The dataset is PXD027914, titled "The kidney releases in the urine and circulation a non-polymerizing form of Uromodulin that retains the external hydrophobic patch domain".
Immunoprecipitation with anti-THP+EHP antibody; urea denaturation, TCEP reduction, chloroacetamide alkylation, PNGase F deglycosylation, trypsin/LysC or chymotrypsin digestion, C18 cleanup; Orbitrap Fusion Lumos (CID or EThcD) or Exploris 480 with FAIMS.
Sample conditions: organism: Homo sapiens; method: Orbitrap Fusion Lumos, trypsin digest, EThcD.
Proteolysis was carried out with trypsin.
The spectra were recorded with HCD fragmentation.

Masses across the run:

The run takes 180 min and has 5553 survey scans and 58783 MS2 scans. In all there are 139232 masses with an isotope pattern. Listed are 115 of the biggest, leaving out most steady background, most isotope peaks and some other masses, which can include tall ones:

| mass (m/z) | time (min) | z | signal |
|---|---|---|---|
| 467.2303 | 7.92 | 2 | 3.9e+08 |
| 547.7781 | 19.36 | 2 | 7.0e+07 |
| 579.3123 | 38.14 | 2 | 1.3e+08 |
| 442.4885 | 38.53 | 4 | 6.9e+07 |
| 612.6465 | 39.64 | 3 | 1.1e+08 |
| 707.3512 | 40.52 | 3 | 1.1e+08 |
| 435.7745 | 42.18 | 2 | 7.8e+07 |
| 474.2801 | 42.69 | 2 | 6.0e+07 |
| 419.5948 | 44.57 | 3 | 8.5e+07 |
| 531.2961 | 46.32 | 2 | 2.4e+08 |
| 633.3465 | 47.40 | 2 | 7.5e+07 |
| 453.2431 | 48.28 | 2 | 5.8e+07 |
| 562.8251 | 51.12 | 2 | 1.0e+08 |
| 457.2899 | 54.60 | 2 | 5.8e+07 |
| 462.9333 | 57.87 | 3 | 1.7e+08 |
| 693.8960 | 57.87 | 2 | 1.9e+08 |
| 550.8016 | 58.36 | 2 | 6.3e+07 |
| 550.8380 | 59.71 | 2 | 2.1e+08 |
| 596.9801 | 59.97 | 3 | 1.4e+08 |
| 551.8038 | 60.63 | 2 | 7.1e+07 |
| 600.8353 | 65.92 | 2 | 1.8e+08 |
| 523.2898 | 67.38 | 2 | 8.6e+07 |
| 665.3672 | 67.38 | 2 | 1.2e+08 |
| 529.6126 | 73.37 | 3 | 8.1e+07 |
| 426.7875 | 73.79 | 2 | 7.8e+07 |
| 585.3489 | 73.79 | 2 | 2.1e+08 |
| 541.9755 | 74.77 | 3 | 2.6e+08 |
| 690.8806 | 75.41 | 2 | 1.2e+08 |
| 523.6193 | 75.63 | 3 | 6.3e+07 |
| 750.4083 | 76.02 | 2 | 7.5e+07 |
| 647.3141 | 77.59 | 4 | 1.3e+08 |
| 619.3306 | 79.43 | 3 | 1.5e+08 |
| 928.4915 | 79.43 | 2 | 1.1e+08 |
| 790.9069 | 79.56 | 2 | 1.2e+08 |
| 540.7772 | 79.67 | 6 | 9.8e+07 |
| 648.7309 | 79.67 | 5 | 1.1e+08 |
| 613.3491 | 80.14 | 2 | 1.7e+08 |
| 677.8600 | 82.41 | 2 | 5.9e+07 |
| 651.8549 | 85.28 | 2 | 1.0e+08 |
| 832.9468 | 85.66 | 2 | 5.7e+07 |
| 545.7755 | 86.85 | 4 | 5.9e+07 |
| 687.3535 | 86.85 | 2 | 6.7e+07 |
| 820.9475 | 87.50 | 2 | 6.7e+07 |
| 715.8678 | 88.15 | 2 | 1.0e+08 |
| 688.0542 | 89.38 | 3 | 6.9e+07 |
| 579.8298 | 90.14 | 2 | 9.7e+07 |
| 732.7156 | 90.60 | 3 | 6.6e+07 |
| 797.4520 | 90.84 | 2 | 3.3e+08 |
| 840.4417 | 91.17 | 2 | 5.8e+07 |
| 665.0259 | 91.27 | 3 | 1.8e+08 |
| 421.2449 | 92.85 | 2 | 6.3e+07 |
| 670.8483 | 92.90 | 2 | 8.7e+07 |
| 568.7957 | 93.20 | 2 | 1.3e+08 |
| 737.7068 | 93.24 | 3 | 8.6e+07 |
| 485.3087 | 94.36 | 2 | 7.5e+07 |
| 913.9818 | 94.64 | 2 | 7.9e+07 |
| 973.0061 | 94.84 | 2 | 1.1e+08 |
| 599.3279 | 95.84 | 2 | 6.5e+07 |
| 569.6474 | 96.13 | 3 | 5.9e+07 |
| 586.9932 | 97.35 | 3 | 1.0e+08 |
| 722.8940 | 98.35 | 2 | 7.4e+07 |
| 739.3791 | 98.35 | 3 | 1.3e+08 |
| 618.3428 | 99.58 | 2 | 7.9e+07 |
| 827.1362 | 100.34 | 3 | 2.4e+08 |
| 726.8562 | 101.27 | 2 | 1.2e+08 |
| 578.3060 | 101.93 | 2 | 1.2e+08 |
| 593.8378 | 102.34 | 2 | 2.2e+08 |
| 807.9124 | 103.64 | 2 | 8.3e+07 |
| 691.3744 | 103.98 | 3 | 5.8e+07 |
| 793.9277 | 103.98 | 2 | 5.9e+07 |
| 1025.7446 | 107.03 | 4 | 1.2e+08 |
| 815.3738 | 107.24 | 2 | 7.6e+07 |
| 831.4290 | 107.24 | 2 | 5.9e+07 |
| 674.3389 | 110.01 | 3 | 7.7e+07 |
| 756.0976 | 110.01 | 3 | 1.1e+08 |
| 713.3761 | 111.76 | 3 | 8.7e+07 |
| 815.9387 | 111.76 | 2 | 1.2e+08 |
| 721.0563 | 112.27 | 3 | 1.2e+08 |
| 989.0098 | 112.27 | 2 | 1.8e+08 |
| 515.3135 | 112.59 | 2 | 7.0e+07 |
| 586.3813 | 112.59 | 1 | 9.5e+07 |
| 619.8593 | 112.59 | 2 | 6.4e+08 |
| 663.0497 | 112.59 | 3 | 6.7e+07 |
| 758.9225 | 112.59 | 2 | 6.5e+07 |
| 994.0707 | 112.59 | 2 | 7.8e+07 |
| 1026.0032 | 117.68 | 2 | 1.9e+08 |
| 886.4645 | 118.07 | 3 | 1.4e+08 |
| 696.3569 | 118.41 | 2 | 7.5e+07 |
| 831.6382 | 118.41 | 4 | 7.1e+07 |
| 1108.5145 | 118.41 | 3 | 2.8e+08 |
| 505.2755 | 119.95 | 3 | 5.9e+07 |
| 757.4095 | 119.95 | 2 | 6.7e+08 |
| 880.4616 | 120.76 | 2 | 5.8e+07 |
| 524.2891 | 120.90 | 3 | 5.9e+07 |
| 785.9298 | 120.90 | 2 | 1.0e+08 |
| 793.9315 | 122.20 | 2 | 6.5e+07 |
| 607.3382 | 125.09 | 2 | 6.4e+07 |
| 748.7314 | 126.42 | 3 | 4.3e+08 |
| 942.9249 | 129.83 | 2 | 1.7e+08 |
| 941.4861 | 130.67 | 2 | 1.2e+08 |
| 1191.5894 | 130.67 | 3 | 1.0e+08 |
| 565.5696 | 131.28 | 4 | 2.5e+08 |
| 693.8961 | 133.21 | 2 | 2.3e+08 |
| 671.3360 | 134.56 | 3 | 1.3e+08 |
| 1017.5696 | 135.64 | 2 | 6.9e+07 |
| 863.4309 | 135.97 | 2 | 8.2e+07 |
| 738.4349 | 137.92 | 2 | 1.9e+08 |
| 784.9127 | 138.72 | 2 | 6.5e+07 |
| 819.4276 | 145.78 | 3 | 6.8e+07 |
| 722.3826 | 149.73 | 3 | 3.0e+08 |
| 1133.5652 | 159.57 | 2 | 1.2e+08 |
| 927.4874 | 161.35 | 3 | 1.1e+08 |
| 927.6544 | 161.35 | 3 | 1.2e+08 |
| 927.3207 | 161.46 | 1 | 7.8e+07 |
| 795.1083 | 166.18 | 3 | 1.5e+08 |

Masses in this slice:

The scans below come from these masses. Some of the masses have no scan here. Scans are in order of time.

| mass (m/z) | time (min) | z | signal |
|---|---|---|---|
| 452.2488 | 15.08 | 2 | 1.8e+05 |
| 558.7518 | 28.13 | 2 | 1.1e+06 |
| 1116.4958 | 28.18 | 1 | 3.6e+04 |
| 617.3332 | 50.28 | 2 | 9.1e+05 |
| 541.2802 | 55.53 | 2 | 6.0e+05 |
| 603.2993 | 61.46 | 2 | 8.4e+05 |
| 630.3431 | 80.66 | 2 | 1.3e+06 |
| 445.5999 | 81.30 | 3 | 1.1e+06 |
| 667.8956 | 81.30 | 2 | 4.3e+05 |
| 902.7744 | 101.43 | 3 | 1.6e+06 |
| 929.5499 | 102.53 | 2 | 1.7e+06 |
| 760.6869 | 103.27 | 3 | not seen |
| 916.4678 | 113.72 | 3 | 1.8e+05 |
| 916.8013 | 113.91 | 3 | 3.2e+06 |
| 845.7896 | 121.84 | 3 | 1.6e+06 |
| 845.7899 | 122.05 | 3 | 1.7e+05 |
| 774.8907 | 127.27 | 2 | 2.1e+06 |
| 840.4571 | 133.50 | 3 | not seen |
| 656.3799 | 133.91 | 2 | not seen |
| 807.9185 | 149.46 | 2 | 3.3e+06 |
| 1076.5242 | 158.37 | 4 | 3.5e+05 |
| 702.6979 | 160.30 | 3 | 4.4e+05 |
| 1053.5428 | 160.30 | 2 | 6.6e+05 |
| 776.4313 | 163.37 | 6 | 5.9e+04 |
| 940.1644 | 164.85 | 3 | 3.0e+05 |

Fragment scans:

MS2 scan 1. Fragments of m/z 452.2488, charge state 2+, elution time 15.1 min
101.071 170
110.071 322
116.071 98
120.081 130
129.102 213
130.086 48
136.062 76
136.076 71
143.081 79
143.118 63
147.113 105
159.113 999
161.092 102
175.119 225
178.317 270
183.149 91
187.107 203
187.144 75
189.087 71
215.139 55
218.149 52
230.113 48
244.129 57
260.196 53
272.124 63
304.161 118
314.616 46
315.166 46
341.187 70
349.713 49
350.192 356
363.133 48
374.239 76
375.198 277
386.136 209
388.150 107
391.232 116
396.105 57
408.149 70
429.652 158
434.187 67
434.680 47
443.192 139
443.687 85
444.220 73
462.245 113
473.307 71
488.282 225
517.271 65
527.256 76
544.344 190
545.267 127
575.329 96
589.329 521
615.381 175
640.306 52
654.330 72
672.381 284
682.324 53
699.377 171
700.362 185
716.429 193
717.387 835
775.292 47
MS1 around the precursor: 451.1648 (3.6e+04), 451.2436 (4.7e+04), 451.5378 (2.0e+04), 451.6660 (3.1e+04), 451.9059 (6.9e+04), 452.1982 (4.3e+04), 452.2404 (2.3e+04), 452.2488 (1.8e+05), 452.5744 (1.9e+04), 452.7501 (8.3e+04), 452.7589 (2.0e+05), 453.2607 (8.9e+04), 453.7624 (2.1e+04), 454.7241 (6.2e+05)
Possible identities:
- SVQTLAER | strong, 95%
Marked peaks: {"101.07": "imm(Q)", "159.11": "a2", "175.12": "y1", "187.11": "b2", "187.14": "internal-TL-CO", "215.14": "internal-TL", "230.11": "internal-QT", "304.16": "y2", "315.17": "b3", "350.19": "y6-H2O++", "375.20": "y3", "488.28": "y4", "589.33": "y5", "699.38": "y6-H2O", "700.36": "y6-NH3", "717.39": "y6"}
Probable co-eluting peptide: RSAETHPLTWR, charge 3, m/z 451.91; its peaks: b4 444.22, y3 462.25, b5 545.27, y4 575.33, y5 672.38, b6 682.32

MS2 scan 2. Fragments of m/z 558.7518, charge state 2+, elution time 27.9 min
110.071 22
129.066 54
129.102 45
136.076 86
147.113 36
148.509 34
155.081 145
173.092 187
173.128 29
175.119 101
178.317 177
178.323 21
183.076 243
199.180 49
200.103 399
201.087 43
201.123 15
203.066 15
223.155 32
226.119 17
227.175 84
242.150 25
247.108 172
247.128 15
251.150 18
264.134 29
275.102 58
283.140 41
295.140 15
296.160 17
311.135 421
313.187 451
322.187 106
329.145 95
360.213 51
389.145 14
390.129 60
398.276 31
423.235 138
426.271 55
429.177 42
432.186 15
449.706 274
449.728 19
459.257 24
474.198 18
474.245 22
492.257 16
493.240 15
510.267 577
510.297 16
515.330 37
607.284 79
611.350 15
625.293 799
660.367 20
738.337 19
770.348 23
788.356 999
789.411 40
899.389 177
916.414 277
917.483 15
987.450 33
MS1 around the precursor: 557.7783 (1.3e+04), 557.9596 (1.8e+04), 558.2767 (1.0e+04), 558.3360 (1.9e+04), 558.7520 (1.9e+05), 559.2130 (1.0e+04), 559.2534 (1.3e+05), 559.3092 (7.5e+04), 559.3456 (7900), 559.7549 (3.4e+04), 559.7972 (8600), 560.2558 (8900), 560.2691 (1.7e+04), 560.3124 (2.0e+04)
Possible identities:
- EAQYN(+0.98)STFR | very strong, 99%
Marked peaks: {"136.08": "imm(Y)", "173.09": "a2", "175.12": "y1", "183.08": "b2-H2O", "200.10": "internal-AQ", "201.09": "b2", "203.07": "internal-N(+0.98)S", "311.14": "b3-H2O", "322.19": "y2", "329.15": "b3", "423.24": "y3", "449.71": "y7-H2O++", "474.20": "b4-H2O", "492.26": "y4-H2O", "493.24": "y4-NH3", "510.27": "y4", "607.28": "y5-H2O", "625.29": "y5", "770.35": "y6-H2O", "788.36": "y6", "899.39": "y7-NH3", "916.41": "y7", "987.45": "y8"}

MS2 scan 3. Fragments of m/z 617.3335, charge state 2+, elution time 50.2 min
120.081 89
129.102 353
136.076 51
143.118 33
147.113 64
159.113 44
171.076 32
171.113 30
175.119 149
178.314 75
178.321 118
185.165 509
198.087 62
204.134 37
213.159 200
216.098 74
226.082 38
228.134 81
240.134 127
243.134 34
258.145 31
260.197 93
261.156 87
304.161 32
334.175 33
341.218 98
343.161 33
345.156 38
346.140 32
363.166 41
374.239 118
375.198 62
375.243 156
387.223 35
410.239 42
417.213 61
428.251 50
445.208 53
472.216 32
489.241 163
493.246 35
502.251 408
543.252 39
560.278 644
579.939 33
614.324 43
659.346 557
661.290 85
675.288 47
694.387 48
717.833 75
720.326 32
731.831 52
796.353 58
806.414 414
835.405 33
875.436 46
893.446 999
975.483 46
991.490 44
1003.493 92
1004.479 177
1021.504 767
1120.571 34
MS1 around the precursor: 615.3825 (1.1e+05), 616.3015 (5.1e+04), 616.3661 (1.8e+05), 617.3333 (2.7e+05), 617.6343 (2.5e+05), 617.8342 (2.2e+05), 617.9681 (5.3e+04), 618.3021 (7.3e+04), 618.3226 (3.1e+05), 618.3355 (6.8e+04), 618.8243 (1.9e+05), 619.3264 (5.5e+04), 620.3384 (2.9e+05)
Possible identities:
- LVQSFVANAER | weak, 50%
- IVQSFVANAER | weak, 50%
Marked peaks under the best match: {"120.08": "imm(F)", "143.12": "internal-VA-CO", "171.11": "internal-VA", "175.12": "y1", "185.17": "a2", "198.09": "internal-QS-H2O", "213.16": "b2", "216.10": "internal-QS", "228.13": "internal-VQ", "304.16": "y2", "334.18": "internal-SFV", "341.22": "b3", "345.16": "internal-QSF-H2O", "363.17": "internal-QSF", "375.20": "y3", "410.24": "b4-H2O", "428.25": "b4", "472.22": "y4-NH3", "489.24": "y4", "502.25": "y9-H2O++", "543.25": "y5-NH3", "560.28": "y5", "659.35": "y6", "806.41": "y7", "875.44": "y8-H2O", "893.45": "y8", "1003.49": "y9-H2O", "1004.48": "y9-NH3", "1021.50": "y9", "1120.57": "y10"}

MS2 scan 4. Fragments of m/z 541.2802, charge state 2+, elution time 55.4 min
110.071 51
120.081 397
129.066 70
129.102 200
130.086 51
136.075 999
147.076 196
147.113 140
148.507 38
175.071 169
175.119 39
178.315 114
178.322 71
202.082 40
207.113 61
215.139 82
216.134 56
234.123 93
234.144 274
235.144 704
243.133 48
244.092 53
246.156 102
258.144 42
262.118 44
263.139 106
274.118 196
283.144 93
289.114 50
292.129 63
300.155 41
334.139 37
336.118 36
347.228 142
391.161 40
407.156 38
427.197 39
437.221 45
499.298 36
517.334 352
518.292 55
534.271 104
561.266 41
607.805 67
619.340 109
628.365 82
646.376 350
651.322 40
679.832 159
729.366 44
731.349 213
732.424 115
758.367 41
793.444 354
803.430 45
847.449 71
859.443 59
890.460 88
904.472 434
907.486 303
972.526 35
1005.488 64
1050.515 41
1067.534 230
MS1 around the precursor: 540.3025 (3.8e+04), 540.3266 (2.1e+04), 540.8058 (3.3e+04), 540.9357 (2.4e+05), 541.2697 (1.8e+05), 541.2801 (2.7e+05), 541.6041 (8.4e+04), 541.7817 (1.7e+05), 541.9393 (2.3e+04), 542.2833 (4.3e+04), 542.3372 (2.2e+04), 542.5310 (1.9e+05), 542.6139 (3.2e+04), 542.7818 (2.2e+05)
Possible identities:
- SSNFEGLISK | very strong, 99%
Marked peaks: {"120.08": "imm(F)", "129.10": "y1-H2O", "130.09": "y1-NH3", "147.08": "a2", "147.11": "y1", "175.07": "b2", "216.13": "y2-H2O", "234.14": "y2", "289.11": "b3", "300.16": "internal-EGL", "334.14": "internal-FEG", "347.23": "y3", "391.16": "internal-NFE", "517.33": "y5", "628.37": "y6-H2O", "646.38": "y6", "793.44": "y7", "890.46": "y8-NH3", "907.49": "y8"}
Probable co-eluting peptide: YVGSFYGDLTNKEK, charge 3, m/z 540.94; its peaks: b2 263.14, y4 518.29, y5 619.34, y6 732.42, y7 847.45, y8 904.47, y9 1067.53

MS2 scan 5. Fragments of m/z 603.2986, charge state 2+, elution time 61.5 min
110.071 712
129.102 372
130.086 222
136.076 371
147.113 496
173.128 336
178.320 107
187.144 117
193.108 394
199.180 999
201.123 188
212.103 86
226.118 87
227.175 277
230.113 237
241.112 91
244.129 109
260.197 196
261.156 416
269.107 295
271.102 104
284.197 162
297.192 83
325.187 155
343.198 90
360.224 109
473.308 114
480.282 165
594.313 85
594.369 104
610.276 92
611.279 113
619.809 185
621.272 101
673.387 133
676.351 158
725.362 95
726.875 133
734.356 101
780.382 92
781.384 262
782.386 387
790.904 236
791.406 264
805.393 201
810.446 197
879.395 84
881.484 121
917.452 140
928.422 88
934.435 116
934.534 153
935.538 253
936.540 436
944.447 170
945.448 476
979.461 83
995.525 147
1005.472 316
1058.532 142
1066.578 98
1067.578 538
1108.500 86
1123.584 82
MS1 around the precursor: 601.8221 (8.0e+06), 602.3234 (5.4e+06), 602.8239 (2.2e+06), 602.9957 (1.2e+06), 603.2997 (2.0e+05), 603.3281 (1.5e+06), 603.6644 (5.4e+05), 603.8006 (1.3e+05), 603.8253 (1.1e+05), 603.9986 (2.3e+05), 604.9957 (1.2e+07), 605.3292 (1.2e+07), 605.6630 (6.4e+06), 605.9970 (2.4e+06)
Possible identities:
- SLAEAIEDETK | very strong, 99%
Marked peaks: {"129.10": "y1-H2O", "130.09": "y1-NH3", "147.11": "y1", "173.13": "a2", "201.12": "b2", "621.27": "y5", "734.36": "y6", "805.39": "y7", "934.44": "y8", "1005.47": "y9"}
Probable co-eluting peptide: ILGATIDQNAHAELVNK, charge 3, m/z 602.99; its peaks: b2 227.18, y2 261.16, b3 284.20, y3 360.22, y4 473.31, y6 673.39, y7 810.45, y8 881.48, y9 995.53, y10 1123.58

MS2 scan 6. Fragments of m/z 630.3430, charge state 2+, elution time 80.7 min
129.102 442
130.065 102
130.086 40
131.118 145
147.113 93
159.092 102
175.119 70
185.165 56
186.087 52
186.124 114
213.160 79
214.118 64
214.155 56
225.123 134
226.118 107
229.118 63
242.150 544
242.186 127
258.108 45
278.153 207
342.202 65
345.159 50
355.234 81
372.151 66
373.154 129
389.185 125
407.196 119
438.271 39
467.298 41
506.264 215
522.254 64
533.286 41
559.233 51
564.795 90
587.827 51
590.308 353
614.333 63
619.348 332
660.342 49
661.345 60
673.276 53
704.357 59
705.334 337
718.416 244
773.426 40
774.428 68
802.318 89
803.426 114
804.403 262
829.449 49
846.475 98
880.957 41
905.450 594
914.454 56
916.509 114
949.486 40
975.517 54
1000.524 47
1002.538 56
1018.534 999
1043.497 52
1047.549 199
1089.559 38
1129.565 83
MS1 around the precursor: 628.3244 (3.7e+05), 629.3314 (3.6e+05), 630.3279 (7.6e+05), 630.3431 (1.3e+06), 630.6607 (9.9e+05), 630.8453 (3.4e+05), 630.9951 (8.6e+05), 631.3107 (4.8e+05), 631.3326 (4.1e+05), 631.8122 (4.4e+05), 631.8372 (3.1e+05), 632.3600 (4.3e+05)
Possible identities:
- IQLTVDGVQMR | very strong, 99%
Marked peaks: {"175.12": "y1", "214.16": "a2", "225.12": "b2-NH3", "242.15": "b2", "355.23": "b3", "438.27": "b4-H2O", "533.29": "y4", "564.80": "y10-H2O++", "590.31": "y5", "705.33": "y6", "804.40": "y7", "905.45": "y8", "1000.52": "y9-H2O", "1018.53": "y9", "1129.57": "y10-NH3"}
Probable co-eluting peptide: NVMLVDDSIVR, charge 2, m/z 630.84; its peaks: b2 214.12, b3 345.16, y6 704.36, y7 803.43, y8 916.51, y9 1047.55

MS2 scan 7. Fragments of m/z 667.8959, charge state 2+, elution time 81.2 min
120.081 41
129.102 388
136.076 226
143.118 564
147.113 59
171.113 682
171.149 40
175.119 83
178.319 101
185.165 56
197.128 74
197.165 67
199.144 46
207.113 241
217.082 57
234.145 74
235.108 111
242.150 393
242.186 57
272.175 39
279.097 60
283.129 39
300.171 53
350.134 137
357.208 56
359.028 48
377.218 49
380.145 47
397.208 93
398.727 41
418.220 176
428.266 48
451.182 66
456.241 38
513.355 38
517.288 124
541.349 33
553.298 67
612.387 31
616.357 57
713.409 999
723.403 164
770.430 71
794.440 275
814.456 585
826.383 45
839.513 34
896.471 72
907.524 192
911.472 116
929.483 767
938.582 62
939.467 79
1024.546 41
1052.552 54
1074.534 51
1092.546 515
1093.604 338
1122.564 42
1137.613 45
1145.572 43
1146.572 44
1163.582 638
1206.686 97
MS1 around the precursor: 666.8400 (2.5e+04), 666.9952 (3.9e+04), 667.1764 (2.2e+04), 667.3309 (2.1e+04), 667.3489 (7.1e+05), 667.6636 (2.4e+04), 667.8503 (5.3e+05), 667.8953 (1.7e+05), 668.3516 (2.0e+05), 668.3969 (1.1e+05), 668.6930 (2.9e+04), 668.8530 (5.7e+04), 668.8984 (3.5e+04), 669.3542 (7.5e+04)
Possible identities:
- KIWLAGLGVYSK | very strong, 99%
Marked peaks: {"129.10": "y1-H2O", "136.08": "imm(Y)", "147.11": "y1", "234.15": "y2", "242.19": "b2", "397.21": "y3", "428.27": "b3", "513.36": "a4", "541.35": "b4", "553.30": "y5", "612.39": "b5", "723.40": "y7", "794.44": "y8", "839.51": "b8", "907.52": "y9", "938.58": "b9", "1093.60": "y10", "1206.69": "y11"}
Probable co-eluting peptide: AVAYDTPVVGWR, charge 2, m/z 667.35; its peaks: b2 171.11, y1 175.12, b3 242.15, y3 418.22, y4 517.29, y5 616.36, y6 713.41, y7 814.46, y8 929.48, y9 1092.55, y10 1163.58

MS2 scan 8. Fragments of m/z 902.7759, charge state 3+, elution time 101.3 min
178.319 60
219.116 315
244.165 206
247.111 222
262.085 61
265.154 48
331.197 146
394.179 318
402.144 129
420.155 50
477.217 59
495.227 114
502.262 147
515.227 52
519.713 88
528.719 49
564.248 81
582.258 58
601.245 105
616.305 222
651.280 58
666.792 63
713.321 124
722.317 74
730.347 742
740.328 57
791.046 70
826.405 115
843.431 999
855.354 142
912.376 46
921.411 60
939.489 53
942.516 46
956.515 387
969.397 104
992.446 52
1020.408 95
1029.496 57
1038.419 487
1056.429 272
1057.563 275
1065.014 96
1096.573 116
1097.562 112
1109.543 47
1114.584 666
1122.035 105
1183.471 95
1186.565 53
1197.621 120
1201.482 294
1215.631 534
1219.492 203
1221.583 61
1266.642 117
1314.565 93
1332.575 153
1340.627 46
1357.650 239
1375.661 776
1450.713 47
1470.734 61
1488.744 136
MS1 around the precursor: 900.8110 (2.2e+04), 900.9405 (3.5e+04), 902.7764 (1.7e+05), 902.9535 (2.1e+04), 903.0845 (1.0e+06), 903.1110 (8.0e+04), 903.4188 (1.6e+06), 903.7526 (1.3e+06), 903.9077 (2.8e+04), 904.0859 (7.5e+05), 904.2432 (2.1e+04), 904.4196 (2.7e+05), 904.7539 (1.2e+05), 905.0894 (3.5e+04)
Possible identities: no reliable match
Some peaks fit a peptide that may have been co-isolated: M(+15.99)VFTSSADGGSYIC(+57.02)TGTLLNNGNSPK, charge 3, m/z 903.08; its peaks: y2 244.17, b2 247.11, y3 331.20, b3 394.18, b4 495.23, y5 502.26, b5 582.26, y6 616.31, y7 730.35, b7 740.33, y8 843.43, b8 855.35, b9 912.38, y9 956.52, b10 969.40, b11 1056.43, y10 1057.56, y11 1114.58, y12 1215.63, b12 1219.49, b13 1332.58, y13 1375.66, y14 1488.74

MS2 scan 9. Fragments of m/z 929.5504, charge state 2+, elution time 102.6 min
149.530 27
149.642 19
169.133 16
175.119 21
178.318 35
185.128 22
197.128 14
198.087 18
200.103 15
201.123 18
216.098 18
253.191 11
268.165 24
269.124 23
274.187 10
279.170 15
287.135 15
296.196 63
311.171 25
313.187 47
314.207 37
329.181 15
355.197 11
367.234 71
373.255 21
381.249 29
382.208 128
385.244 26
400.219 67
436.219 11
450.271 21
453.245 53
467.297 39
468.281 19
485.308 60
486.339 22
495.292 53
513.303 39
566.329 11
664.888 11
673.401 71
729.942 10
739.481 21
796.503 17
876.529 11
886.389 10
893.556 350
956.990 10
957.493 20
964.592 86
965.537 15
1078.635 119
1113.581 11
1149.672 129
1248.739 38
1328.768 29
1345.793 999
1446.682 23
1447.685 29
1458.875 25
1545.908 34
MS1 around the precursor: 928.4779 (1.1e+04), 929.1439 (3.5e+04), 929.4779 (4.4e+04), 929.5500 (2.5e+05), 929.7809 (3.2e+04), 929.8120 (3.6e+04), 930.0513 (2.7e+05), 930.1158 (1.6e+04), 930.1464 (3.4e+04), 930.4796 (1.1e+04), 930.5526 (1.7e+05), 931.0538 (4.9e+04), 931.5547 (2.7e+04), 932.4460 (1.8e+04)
Possible identities:
- LAQSLPVANAPGPGVIVVR | very strong, 99%
Marked peaks: {"169.13": "internal-PV-CO", "175.12": "y1", "185.13": "b2", "197.13": "internal-PV", "198.09": "internal-QS-H2O", "200.10": "internal-AQ", "201.12": "internal-SL", "216.10": "internal-QS", "268.17": "internal-PVA", "269.12": "internal-AQS-H2O", "274.19": "y2", "287.14": "internal-AQS", "311.17": "internal-GPGV", "313.19": "b3", "329.18": "internal-QSL", "367.23": "internal-PGVI", "373.26": "y3", "381.25": "internal-LPVA", "382.21": "b4-H2O", "400.22": "b4", "453.25": "internal-PVANA", "485.31": "a5", "486.34": "y4", "495.29": "b5-H2O", "513.30": "b5", "664.89": "y14-NH3++", "673.40": "y14++", "729.94": "y15++", "739.48": "y7", "796.50": "y8", "876.53": "y9-NH3", "893.56": "y9", "964.59": "y10", "965.54": "b10", "1078.64": "y11", "1149.67": "y12", "1248.74": "y13", "1328.77": "y14-NH3", "1345.79": "y14", "1458.88": "y15", "1545.91": "y16"}

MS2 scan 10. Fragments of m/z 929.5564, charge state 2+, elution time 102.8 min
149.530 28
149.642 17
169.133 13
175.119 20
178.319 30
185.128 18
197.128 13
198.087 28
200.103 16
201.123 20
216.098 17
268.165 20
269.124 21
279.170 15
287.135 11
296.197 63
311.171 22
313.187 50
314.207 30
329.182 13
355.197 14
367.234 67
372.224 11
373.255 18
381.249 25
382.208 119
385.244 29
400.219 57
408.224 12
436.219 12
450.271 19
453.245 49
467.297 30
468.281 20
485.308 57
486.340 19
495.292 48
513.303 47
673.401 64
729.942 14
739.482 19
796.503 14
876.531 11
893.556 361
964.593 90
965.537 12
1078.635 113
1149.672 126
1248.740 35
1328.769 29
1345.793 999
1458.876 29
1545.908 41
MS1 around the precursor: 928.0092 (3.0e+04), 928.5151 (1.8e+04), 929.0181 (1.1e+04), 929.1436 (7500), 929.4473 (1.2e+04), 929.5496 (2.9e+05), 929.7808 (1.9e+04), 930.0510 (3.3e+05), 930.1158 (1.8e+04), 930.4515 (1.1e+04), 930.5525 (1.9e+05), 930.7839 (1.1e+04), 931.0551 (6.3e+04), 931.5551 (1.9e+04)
Same precursor as scan 9 and at about the same time. Recurring here: scan 9's y11, y12, y13, y14, y14++, y15, y15++ and y16.
Possible identities:
- LAQSLPVANAPGPGVIVVR | strong, 90%
Marked peaks: {"169.13": "internal-PV-CO", "175.12": "y1", "185.13": "b2", "197.13": "internal-PV", "198.09": "internal-QS-H2O", "200.10": "internal-AQ", "201.12": "internal-SL", "216.10": "internal-QS", "268.17": "internal-PVA", "269.12": "internal-AQS-H2O", "287.14": "internal-AQS", "311.17": "internal-GPGV", "313.19": "b3", "329.18": "internal-QSL", "367.23": "internal-PGVI", "372.22": "a4", "373.26": "y3", "381.25": "internal-LPVA", "382.21": "b4-H2O", "400.22": "b4", "408.22": "internal-PGPGV", "453.25": "internal-PVANA", "485.31": "a5", "486.34": "y4", "495.29": "b5-H2O", "513.30": "b5", "673.40": "y14++", "729.94": "y15++", "739.48": "y7", "796.50": "y8", "876.53": "y9-NH3", "893.56": "y9", "964.59": "y10", "965.54": "b10", "1078.64": "y11", "1149.67": "y12", "1248.74": "y13", "1328.77": "y14-NH3", "1345.79": "y14", "1458.88": "y15", "1545.91": "y16"}

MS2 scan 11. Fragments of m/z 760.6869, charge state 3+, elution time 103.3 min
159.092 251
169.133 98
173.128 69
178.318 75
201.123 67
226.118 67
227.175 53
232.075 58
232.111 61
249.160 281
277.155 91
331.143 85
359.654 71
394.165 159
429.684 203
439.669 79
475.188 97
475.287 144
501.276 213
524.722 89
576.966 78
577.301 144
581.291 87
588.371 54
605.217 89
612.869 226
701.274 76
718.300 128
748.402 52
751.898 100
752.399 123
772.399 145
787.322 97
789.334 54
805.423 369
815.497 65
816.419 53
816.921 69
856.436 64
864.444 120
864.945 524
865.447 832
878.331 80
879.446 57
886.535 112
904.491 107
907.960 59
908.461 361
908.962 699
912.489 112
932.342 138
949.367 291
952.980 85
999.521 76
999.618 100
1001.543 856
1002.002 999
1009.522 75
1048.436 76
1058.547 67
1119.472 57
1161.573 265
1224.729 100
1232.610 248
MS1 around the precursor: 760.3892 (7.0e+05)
Possible identities:
- C(+57.02)VAC(+57.02)NLC(+57.02)AVAC(+57.02)PVGC(+57.02)ISLQK | very strong, 99%
Marked peaks: {"232.11": "a2", "331.14": "b3", "475.29": "y4", "501.28": "y9++", "581.29": "y10++", "588.37": "y5", "605.22": "b5", "701.27": "b6-NH3", "718.30": "b6", "748.40": "y6", "805.42": "y7", "878.33": "b7", "904.49": "y8", "932.34": "b8-NH3", "949.37": "b8", "1001.54": "y9", "1048.44": "b9", "1119.47": "b10", "1161.57": "y10", "1232.61": "y11"}

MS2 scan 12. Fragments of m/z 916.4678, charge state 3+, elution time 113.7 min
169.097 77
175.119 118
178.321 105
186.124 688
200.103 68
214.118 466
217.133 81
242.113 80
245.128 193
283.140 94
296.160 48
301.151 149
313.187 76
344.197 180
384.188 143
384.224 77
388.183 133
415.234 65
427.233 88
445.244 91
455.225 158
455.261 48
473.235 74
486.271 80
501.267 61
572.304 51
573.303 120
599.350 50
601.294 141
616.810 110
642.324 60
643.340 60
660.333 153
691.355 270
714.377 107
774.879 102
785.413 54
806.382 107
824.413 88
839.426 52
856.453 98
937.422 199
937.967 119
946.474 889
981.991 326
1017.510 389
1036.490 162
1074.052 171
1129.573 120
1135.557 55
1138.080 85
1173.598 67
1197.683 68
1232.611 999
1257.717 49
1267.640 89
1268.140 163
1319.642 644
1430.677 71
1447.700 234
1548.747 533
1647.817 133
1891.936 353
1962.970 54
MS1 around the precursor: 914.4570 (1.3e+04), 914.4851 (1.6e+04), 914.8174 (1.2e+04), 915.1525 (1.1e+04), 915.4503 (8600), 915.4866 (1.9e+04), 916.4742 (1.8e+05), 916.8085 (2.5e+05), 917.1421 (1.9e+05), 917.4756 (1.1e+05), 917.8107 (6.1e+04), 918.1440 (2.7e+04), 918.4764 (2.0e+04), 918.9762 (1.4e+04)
Possible identities:
- NVSTAQIAAPFVTQSPVVMDC(+57.02)KLDR | very strong, 99%
Marked peaks: {"169.10": "internal-AP", "175.12": "y1", "186.12": "a2", "200.10": "internal-AQ", "214.12": "b2", "217.13": "internal-PF-CO", "245.13": "internal-PF", "283.14": "b3-H2O", "301.15": "b3", "313.19": "internal-AQI", "344.20": "internal-PFV", "384.19": "b4-H2O", "384.22": "internal-AQIA", "388.18": "internal-STAQ", "415.23": "internal-APFV", "445.24": "internal-PFVT", "455.23": "b5-H2O", "473.24": "b5", "573.30": "internal-PFVTQ", "601.29": "b6", "616.81": "y10++", "660.33": "internal-PFVTQS", "691.36": "y5", "714.38": "b7", "774.88": "y13++", "785.41": "b8", "806.38": "y6", "824.41": "y14++", "839.43": "b9-NH3", "856.45": "b9", "937.42": "y7", "937.97": "y16-NH3++", "946.47": "y16++", "981.99": "y17++", "1017.51": "y18++", "1036.49": "y8", "1074.05": "y19++", "1129.57": "y20-NH3++", "1135.56": "y9", "1138.08": "y20++", "1173.60": "y21++", "1232.61": "y10", "1267.64": "y23++", "1268.14": "y23++ M+1", "1319.64": "y11", "1430.68": "y12-NH3", "1447.70": "y12", "1548.75": "y13", "1647.82": "y14", "1891.94": "y16", "1962.97": "y17"}

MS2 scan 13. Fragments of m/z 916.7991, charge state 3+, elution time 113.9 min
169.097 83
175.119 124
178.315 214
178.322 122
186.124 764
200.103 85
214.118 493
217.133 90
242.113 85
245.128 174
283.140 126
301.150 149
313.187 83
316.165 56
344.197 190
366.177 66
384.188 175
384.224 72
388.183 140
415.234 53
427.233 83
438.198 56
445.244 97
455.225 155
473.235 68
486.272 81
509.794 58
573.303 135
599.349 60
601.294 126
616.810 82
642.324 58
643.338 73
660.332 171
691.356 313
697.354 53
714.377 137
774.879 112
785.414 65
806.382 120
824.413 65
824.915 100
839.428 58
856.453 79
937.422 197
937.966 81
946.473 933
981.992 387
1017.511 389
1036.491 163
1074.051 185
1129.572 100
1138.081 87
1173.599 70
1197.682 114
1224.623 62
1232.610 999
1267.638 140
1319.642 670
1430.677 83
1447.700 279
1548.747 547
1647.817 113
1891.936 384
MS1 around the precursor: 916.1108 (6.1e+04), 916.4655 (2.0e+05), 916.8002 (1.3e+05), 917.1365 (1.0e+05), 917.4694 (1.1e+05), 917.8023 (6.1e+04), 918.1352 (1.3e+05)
Possible identities:
- NVSTAQIAAPFVTQSPVVMDC(+57.02)KLDR at M+1 | very strong, 99%
Marked peaks: {"169.10": "internal-AP", "175.12": "y1", "186.12": "a2", "200.10": "internal-AQ", "214.12": "b2", "217.13": "internal-PF-CO", "245.13": "internal-PF", "283.14": "b3-H2O", "301.15": "b3", "313.19": "internal-AQI", "316.17": "internal-APF", "344.20": "internal-PFV", "384.19": "b4-H2O", "384.22": "internal-AQIA", "388.18": "internal-STAQ", "415.23": "internal-APFV", "445.24": "internal-PFVT", "455.23": "b5-H2O", "473.24": "b5", "573.30": "a6", "601.29": "b6", "616.81": "y10++", "660.33": "y11++", "691.36": "y5", "697.35": "b7-NH3", "714.38": "b7", "774.88": "y13++", "785.41": "b8", "806.38": "y6", "824.41": "y14++", "824.92": "y14++ M+1", "839.43": "b9-NH3", "856.45": "b9", "937.42": "y7", "937.97": "y16-NH3++", "946.47": "y16++", "981.99": "y17++", "1017.51": "y18++", "1036.49": "y8", "1074.05": "y19++", "1129.57": "y20-NH3++", "1138.08": "y20++", "1173.60": "y21++", "1232.61": "y10", "1267.64": "y23++", "1319.64": "y11", "1430.68": "y12-NH3", "1447.70": "y12", "1548.75": "y13", "1647.82": "y14", "1891.94": "y16"}

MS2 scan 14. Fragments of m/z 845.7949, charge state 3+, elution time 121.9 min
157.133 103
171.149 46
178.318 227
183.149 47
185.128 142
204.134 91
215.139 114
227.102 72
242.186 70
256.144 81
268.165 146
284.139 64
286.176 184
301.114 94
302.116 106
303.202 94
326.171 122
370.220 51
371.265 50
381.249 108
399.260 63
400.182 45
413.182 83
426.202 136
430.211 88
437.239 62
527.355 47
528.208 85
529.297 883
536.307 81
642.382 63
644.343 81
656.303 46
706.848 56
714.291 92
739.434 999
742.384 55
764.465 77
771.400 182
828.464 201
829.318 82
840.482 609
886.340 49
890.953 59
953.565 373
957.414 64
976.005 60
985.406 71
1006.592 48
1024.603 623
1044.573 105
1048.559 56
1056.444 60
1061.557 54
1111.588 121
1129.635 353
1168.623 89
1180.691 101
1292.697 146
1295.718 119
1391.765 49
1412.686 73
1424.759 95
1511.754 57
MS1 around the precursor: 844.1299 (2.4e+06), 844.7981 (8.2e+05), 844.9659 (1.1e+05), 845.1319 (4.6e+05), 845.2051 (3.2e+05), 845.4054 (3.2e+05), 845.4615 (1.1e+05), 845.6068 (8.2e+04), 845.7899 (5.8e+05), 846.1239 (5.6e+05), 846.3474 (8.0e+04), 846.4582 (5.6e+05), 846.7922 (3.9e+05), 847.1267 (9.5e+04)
Possible identities:
- LATLKPGM(+15.99)PWEDGVALTPLPEVGK | strong, 90%
Marked peaks: {"157.13": "a2", "185.13": "b2", "204.13": "y2", "215.14": "internal-TL", "227.10": "internal-PE", "242.19": "internal-LK", "256.14": "y5-H2O++", "268.17": "b3-H2O", "284.14": "internal-PW", "286.18": "b3", "302.12": "internal-PGM(+15.99)", "303.20": "y3", "326.17": "internal-PEV", "370.22": "y7++", "371.27": "a4", "381.25": "b4-H2O", "399.26": "b4", "413.18": "internal-PWE", "430.21": "internal-KPGM(+15.99)", "437.24": "internal-PLPE", "527.36": "b5", "528.21": "internal-PWED", "529.30": "y5", "536.31": "internal-PLPEV", "642.38": "y6", "706.85": "b13++", "714.29": "internal-PGM(+15.99)PWE", "739.43": "y7", "764.47": "b8-CH4SO", "828.46": "b8", "840.48": "y8", "953.57": "y9", "1006.59": "y10-H2O", "1024.60": "y10", "1111.59": "b10", "1180.69": "y12", "1295.72": "y13", "1412.69": "b13", "1424.76": "y14", "1511.75": "b14"}

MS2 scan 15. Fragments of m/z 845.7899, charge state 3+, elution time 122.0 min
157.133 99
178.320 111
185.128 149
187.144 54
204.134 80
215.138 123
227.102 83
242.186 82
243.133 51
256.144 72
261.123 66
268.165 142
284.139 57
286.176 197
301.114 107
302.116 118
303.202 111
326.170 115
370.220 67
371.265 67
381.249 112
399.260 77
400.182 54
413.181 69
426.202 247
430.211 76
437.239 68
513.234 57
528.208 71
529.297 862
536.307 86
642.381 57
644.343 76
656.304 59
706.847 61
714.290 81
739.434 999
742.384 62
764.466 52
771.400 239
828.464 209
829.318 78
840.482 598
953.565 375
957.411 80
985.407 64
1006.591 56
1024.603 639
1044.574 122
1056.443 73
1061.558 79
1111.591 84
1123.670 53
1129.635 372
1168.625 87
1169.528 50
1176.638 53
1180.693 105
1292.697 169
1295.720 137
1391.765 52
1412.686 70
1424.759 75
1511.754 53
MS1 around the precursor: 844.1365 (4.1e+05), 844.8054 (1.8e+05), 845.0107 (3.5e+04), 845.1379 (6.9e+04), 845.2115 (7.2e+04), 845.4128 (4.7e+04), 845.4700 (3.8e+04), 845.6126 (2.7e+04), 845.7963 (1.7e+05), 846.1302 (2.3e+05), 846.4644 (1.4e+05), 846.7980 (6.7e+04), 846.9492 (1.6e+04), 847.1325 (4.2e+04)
The same precursor as scan 14 and at about the same time. Recurring here: scan 14's y7, y7++, y8, y9, y10, y12, y13 and y14.
Possible identities:
- LATLKPGM(+15.99)PWEDGVALTPLPEVGK | very strong, 99%
Marked peaks: {"157.13": "a2", "185.13": "b2", "187.14": "internal-TL-CO", "204.13": "y2", "215.14": "internal-TL", "227.10": "internal-PE", "242.19": "internal-LK", "256.14": "y5-H2O++", "268.17": "b3-H2O", "284.14": "internal-PW", "286.18": "b3", "302.12": "internal-PGM(+15.99)", "303.20": "y3", "326.17": "internal-PEV", "370.22": "y7++", "371.27": "a4", "381.25": "b4-H2O", "399.26": "b4", "413.18": "internal-PWE", "430.21": "internal-KPGM(+15.99)", "437.24": "internal-PLPE", "528.21": "internal-PWED", "529.30": "y5", "536.31": "internal-PLPEV", "642.38": "y6", "706.85": "b13++", "714.29": "internal-PGM(+15.99)PWE", "739.43": "y7", "764.47": "b8-CH4SO", "828.46": "b8", "840.48": "y8", "953.57": "y9", "1006.59": "y10-H2O", "1024.60": "y10", "1111.59": "b10", "1123.67": "y11", "1176.64": "b11-CH4SO", "1180.69": "y12", "1295.72": "y13", "1412.69": "b13", "1424.76": "y14", "1511.75": "b14"}

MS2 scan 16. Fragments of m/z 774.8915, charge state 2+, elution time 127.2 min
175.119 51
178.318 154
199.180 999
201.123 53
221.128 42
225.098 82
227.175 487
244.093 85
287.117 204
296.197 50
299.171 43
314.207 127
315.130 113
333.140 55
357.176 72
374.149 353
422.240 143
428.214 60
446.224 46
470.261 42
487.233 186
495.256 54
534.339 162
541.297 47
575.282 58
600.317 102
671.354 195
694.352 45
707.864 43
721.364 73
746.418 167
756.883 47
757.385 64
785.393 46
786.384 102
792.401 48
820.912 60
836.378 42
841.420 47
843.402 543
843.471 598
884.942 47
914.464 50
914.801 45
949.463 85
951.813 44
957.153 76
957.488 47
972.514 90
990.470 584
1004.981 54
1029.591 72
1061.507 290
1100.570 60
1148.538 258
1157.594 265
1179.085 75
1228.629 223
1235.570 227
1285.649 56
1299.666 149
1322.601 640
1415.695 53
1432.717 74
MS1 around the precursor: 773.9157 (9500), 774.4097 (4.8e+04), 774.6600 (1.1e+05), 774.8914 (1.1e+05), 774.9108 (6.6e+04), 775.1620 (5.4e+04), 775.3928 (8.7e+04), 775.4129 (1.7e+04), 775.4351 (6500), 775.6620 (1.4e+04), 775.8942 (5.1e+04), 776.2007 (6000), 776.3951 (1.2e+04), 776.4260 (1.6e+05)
Possible identities:
- LLSSSAFGDALISHM | very strong, 99%
Marked peaks: {"199.18": "a2", "201.12": "internal-LS", "225.10": "internal-SH", "227.18": "b2", "244.09": "internal-GDA", "287.12": "y2", "296.20": "b3-H2O", "314.21": "b3", "333.14": "internal-SSSA", "357.18": "internal-GDAL", "374.15": "y3", "470.26": "b5-H2O", "487.23": "y4", "541.30": "b6-H2O", "600.32": "y5", "671.35": "y6", "786.38": "y7", "843.40": "y8", "949.46": "b10", "990.47": "y9", "1061.51": "y10", "1148.54": "y11", "1235.57": "y12", "1322.60": "y13"}
Probable co-eluting peptide: LLQGLNVPYRVEEFHAAGQEPPDVLFR, charge 4, m/z 774.41; its peaks: y1 175.12, y4 534.34, y6 746.42, y7 843.47, y8 972.51, y9 1100.57, y10 1157.59, y11 1228.63, y12 1299.67

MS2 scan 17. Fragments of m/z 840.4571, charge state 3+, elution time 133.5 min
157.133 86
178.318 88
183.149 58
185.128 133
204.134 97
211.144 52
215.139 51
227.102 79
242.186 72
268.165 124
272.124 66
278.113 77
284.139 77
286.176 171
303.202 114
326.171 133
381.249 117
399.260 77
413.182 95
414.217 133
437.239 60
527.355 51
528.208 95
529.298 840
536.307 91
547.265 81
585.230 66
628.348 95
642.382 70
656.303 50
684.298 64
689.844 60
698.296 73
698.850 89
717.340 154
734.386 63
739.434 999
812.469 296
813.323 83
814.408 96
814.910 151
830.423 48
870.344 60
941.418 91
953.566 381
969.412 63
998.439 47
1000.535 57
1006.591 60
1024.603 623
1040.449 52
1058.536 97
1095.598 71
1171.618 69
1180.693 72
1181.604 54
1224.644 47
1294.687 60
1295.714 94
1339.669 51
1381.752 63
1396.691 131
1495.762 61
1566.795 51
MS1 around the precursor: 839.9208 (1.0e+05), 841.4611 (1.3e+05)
Compared with scan 15, this peptide measures about 16.00 Da lighter. The peaks in common include scan 15's y3, y5, y6, y7, y9, y10, y12 and y13. Shifted by that mass, divided by the ion's charge: scan 15's b8 to 812.47, b10 to 1095.60, b13 to 1396.69, b13++ to 698.85, b14 to 1495.76.
Possible identities:
- LATLKPGMPWEDGVALTPLPEVGK | very strong, 99%
Marked peaks: {"157.13": "a2", "183.15": "internal-PL-CO", "185.13": "b2", "204.13": "y2", "211.14": "internal-PL", "215.14": "internal-TL", "227.10": "internal-PE", "242.19": "internal-LK", "268.17": "b3-H2O", "272.12": "internal-DGV", "284.14": "internal-PW", "286.18": "b3", "303.20": "y3", "326.17": "internal-PEV", "381.25": "b4-H2O", "399.26": "b4", "413.18": "internal-PWE", "414.22": "internal-KPGM", "437.24": "internal-PLPE", "527.36": "b5", "528.21": "internal-PWED", "529.30": "y5", "536.31": "internal-PLPEV", "585.23": "internal-PWEDG", "642.38": "y6", "684.30": "internal-PWEDGV", "689.84": "b13-H2O++", "698.30": "internal-PGMPWE", "698.85": "b13++", "739.43": "y7", "812.47": "b8", "953.57": "y9", "1006.59": "y10-H2O", "1024.60": "y10", "1095.60": "b10", "1180.69": "y12", "1224.64": "b11", "1295.71": "y13", "1339.67": "b12", "1396.69": "b13", "1495.76": "b14", "1566.80": "b15"}

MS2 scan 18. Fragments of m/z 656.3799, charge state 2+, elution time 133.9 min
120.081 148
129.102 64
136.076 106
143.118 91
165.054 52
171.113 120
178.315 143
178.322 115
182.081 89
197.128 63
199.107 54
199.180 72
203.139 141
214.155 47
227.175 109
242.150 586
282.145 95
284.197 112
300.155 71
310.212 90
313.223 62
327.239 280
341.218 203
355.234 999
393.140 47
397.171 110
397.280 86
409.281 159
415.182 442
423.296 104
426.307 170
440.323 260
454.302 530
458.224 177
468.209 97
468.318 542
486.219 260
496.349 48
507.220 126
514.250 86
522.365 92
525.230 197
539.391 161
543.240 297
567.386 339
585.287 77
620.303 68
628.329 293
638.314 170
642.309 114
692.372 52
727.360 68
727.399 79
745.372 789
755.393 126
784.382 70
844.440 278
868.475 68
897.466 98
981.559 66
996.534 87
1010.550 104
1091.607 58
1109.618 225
Possible identities:
- AGILIVPTTDAGLA | strong, 90%
Marked peaks: {"203.14": "y2", "214.16": "a3", "242.15": "b3", "282.15": "internal-PTT-H2O", "284.20": "internal-GIL", "300.16": "internal-PTT", "310.21": "internal-IVP", "327.24": "a4", "355.23": "b4", "397.28": "internal-GILI", "415.18": "internal-PTTD", "423.30": "internal-LIVP", "440.32": "a5", "468.32": "b5", "486.22": "internal-PTTDA", "539.39": "a6", "543.24": "internal-PTTDAG", "567.39": "b6", "727.36": "y8-H2O", "745.37": "y8", "844.44": "y9", "981.56": "b10", "1091.61": "b12-H2O", "1109.62": "b12"}

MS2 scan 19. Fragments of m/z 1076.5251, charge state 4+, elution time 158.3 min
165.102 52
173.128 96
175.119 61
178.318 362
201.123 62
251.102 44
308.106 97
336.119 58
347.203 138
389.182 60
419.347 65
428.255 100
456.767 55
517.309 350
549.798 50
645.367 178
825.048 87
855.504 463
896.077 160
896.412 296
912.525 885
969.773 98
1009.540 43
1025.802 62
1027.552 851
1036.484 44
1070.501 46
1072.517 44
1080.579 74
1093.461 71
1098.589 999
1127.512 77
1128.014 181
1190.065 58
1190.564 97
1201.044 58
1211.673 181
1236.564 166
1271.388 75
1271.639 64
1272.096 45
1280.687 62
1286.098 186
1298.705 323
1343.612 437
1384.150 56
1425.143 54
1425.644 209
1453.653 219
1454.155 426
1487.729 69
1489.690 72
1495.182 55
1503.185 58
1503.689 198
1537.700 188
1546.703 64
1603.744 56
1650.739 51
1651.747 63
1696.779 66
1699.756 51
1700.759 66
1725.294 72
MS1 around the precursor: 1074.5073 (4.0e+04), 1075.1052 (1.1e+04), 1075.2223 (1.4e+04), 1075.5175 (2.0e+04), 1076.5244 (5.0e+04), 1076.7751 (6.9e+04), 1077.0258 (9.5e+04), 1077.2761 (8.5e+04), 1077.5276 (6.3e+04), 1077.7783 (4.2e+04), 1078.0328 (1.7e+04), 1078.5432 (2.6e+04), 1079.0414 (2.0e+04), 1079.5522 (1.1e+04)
Possible identities:
- FC(+57.02)GSEGLENVKNLSDFRNADFAVDYGVSIADGPLQGLTAR | very strong, 99%
Marked peaks: {"165.10": "y3-H2O++", "173.13": "internal-LS-CO", "175.12": "y1", "201.12": "internal-LS", "308.11": "b2", "336.12": "internal-DYG", "347.20": "y3", "428.26": "y8++", "456.77": "y9++", "517.31": "y5", "549.80": "y11++", "645.37": "y6", "855.50": "y8", "896.08": "b24+++", "896.41": "b24+++ M+1", "912.53": "y9", "1009.54": "y10-H2O", "1027.55": "y10", "1080.58": "y11-H2O", "1093.46": "b10", "1098.59": "y11", "1127.51": "b20++", "1128.01": "b20++ M+1", "1201.04": "b21++", "1211.67": "y12", "1236.56": "b22++", "1280.69": "y13-H2O", "1286.10": "b23++", "1298.71": "y13", "1343.61": "b24++", "1425.14": "b25++", "1453.65": "b26++", "1454.16": "b26++ M+1", "1503.19": "b27++", "1503.69": "b27++ M+1", "1537.70": "b28-H2O++", "1546.70": "b28++", "1650.74": "b15", "1651.75": "b15 M+1"}

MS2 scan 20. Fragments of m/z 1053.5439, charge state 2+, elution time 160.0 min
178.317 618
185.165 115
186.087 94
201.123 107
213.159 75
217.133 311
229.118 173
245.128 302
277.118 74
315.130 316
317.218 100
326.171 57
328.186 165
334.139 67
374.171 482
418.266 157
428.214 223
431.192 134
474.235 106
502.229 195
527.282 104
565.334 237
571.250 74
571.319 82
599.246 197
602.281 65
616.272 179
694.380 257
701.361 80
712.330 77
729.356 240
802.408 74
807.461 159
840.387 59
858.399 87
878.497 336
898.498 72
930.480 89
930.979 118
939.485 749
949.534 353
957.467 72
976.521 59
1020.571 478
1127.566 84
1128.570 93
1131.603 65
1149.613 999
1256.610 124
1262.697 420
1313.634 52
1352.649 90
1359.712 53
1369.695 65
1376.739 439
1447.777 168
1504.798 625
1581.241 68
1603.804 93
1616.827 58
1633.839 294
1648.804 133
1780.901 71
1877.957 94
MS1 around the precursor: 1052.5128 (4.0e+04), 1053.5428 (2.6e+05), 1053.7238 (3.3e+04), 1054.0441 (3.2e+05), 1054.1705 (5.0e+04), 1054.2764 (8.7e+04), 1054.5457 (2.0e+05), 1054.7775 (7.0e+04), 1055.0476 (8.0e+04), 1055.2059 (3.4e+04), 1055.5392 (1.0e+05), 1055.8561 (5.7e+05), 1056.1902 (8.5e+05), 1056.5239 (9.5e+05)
Possible identities:
- VEPFEGANIEAAALEFTGIK | very strong, 99%
Marked peaks: {"186.09": "internal-AN", "201.12": "a2", "217.13": "internal-PF-CO", "229.12": "b2", "245.13": "internal-PF", "277.12": "internal-FE", "317.22": "y3", "326.17": "b3", "334.14": "internal-FEG", "374.17": "internal-EPF", "418.27": "y4", "428.21": "internal-ANIE", "431.19": "internal-PFEG", "502.23": "internal-PFEGA", "565.33": "y5", "602.28": "b5", "616.27": "internal-PFEGAN", "694.38": "y6", "712.33": "b7-H2O", "807.46": "y7", "878.50": "y8", "930.48": "y18-H2O++", "930.98": "y18-NH3++", "939.49": "y18++", "949.53": "y9", "957.47": "b9", "1020.57": "y10", "1131.60": "y11-H2O", "1149.61": "y11", "1262.70": "y12", "1359.71": "y13-NH3", "1376.74": "y13", "1447.78": "y14", "1504.80": "y15", "1616.83": "y16-NH3", "1633.84": "y16", "1780.90": "y17", "1877.96": "y18"}

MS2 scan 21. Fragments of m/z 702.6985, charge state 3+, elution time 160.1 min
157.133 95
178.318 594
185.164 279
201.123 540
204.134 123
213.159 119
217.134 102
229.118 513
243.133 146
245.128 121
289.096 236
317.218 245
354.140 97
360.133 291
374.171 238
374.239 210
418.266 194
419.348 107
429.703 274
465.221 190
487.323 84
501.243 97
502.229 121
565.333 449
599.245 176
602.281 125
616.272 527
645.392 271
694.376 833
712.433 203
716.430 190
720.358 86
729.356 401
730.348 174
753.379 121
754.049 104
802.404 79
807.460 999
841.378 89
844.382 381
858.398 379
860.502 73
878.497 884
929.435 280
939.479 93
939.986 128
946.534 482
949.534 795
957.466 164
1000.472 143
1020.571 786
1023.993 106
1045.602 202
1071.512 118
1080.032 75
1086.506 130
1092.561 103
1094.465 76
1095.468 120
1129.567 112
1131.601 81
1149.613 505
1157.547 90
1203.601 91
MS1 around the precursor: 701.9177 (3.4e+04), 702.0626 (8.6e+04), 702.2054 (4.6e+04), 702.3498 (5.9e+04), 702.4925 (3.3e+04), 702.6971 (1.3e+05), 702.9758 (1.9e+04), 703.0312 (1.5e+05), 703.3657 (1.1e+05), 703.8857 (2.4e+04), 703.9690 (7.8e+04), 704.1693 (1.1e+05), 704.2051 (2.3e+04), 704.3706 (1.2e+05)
Same neutral mass as scan 20, in a different charge state and at about the same time. Shared peaks include scan 20's y5, y6, y7, y8, y9, y10, y11 and y18++.
Possible identities:
- VEPFEGANIEAAALEFTGIK | very strong, 99%
Marked peaks: {"201.12": "a2", "217.13": "internal-PF-CO", "229.12": "b2", "243.13": "internal-IE", "245.13": "internal-PF", "317.22": "y3", "374.17": "internal-EPF", "418.27": "y4", "502.23": "internal-PFEGA", "565.33": "y5", "602.28": "b5", "616.27": "internal-PFEGAN", "694.38": "y6", "807.46": "y7", "844.38": "b8", "878.50": "y8", "939.48": "y18++", "939.99": "y18++ M+1", "949.53": "y9", "957.47": "b9", "1020.57": "y10", "1086.51": "b10", "1131.60": "y11-H2O", "1149.61": "y11", "1157.55": "b11"}

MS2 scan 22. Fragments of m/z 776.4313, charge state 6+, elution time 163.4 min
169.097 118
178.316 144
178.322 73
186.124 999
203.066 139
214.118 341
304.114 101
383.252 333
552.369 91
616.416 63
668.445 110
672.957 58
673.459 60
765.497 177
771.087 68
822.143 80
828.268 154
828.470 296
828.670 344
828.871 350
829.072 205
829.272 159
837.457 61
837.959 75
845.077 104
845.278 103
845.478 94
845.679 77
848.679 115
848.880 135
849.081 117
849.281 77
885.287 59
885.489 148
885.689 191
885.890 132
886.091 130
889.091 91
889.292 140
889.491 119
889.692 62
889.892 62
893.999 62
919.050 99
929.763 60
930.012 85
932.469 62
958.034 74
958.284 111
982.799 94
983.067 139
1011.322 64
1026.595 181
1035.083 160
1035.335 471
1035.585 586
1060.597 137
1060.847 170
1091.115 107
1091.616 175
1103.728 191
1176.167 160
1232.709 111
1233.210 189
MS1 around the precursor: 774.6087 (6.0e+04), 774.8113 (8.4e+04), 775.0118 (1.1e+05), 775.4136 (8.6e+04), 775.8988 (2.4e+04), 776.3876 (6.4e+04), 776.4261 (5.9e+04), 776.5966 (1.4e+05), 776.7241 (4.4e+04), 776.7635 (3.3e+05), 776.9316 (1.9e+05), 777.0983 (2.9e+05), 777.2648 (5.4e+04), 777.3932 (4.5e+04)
Possible identities: unassigned

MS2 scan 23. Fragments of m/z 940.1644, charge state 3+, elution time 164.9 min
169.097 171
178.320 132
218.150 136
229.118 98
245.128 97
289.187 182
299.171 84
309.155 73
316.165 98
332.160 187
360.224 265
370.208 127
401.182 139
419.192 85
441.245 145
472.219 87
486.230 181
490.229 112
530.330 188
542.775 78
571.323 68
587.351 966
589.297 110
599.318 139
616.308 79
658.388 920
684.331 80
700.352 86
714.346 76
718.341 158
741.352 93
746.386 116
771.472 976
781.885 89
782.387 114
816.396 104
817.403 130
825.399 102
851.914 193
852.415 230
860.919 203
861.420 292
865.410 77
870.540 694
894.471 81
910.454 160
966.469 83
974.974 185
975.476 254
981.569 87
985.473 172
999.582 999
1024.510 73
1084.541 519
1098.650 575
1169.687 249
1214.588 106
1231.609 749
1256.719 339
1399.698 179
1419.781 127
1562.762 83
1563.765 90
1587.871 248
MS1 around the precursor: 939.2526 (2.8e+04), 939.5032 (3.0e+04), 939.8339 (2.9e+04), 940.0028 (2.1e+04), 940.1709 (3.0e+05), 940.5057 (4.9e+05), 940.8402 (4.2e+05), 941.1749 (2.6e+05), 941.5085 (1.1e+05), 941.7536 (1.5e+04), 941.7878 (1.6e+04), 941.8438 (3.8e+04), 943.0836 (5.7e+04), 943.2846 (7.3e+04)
Possible identities:
- NKQDPTGPFVFPAYSAVEVIAGGIAAAK | very strong, 99%
Marked peaks: {"169.10": "internal-PA", "218.15": "y2", "229.12": "internal-VE", "245.13": "internal-PF", "289.19": "y3", "299.17": "internal-IAGG", "316.17": "internal-FPA", "332.16": "internal-PAY", "360.22": "y4", "419.19": "internal-PAYS", "486.23": "b4", "490.23": "internal-PAYSA", "530.33": "y6", "542.78": "b10++", "587.35": "y7", "589.30": "internal-PAYSAV", "599.32": "internal-PTGPFV", "616.31": "b11++", "658.39": "y8", "684.33": "b6", "700.35": "b13++", "741.35": "b7", "771.47": "y9", "781.89": "b14++", "782.39": "b14++ M+1", "816.40": "b15-H2O++", "825.40": "b15++", "851.91": "b16-H2O++", "852.42": "b16-H2O++ M+1", "860.92": "b16++", "861.42": "b16++ M+1", "870.54": "y10", "910.45": "b17++", "966.47": "b18-NH3++", "974.97": "b18++", "975.48": "b18++ M+1", "981.57": "y11-H2O", "985.47": "b9", "999.58": "y11", "1024.51": "b19++", "1084.54": "b10", "1098.65": "y12", "1169.69": "y13", "1214.59": "b11-NH3", "1231.61": "b11", "1256.72": "y14", "1399.70": "b13", "1419.78": "y15", "1562.76": "b14", "1563.77": "b14 M+1", "1587.87": "y17"}

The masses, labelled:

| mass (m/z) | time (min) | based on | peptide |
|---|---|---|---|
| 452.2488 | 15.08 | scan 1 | SVQTLAER |
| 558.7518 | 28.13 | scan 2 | EAQYN(+0.98)STFR |
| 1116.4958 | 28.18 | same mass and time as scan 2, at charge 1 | EAQYN(+0.98)STFR |
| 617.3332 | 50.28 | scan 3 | LVQSFVANAER (I or L uncertain) |
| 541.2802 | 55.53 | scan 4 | SSNFEGLISK |
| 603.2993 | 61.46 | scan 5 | SLAEAIEDETK |
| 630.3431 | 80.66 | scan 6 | IQLTVDGVQMR |
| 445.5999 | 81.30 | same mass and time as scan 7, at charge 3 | KIWLAGLGVYSK |
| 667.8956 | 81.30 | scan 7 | KIWLAGLGVYSK |
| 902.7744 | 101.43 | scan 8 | no label |
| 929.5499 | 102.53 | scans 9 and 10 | LAQSLPVANAPGPGVIVVR |
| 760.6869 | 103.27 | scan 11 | C(+57.02)VAC(+57.02)NLC(+57.02)AVAC(+57.02)PVGC(+57.02)ISLQK |
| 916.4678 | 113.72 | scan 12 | NVSTAQIAAPFVTQSPVVMDC(+57.02)KLDR |
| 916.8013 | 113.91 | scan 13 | NVSTAQIAAPFVTQSPVVMDC(+57.02)KLDR at M+1 |
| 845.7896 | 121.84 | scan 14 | LATLKPGM(+15.99)PWEDGVALTPLPEVGK |
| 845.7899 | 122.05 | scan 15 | LATLKPGM(+15.99)PWEDGVALTPLPEVGK |
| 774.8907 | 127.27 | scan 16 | LLSSSAFGDALISHM |
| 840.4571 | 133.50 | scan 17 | LATLKPGMPWEDGVALTPLPEVGK |
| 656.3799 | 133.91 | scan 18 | AGILIVPTTDAGLA |
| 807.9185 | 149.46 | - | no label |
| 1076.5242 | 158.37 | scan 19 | FC(+57.02)GSEGLENVKNLSDFRNADFAVDYGVSIADGPLQGLTAR |
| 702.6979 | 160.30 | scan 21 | VEPFEGANIEAAALEFTGIK |
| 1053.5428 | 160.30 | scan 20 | VEPFEGANIEAAALEFTGIK |
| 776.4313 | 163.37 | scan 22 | no label |
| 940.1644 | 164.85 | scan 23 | NKQDPTGPFVFPAYSAVEVIAGGIAAAK |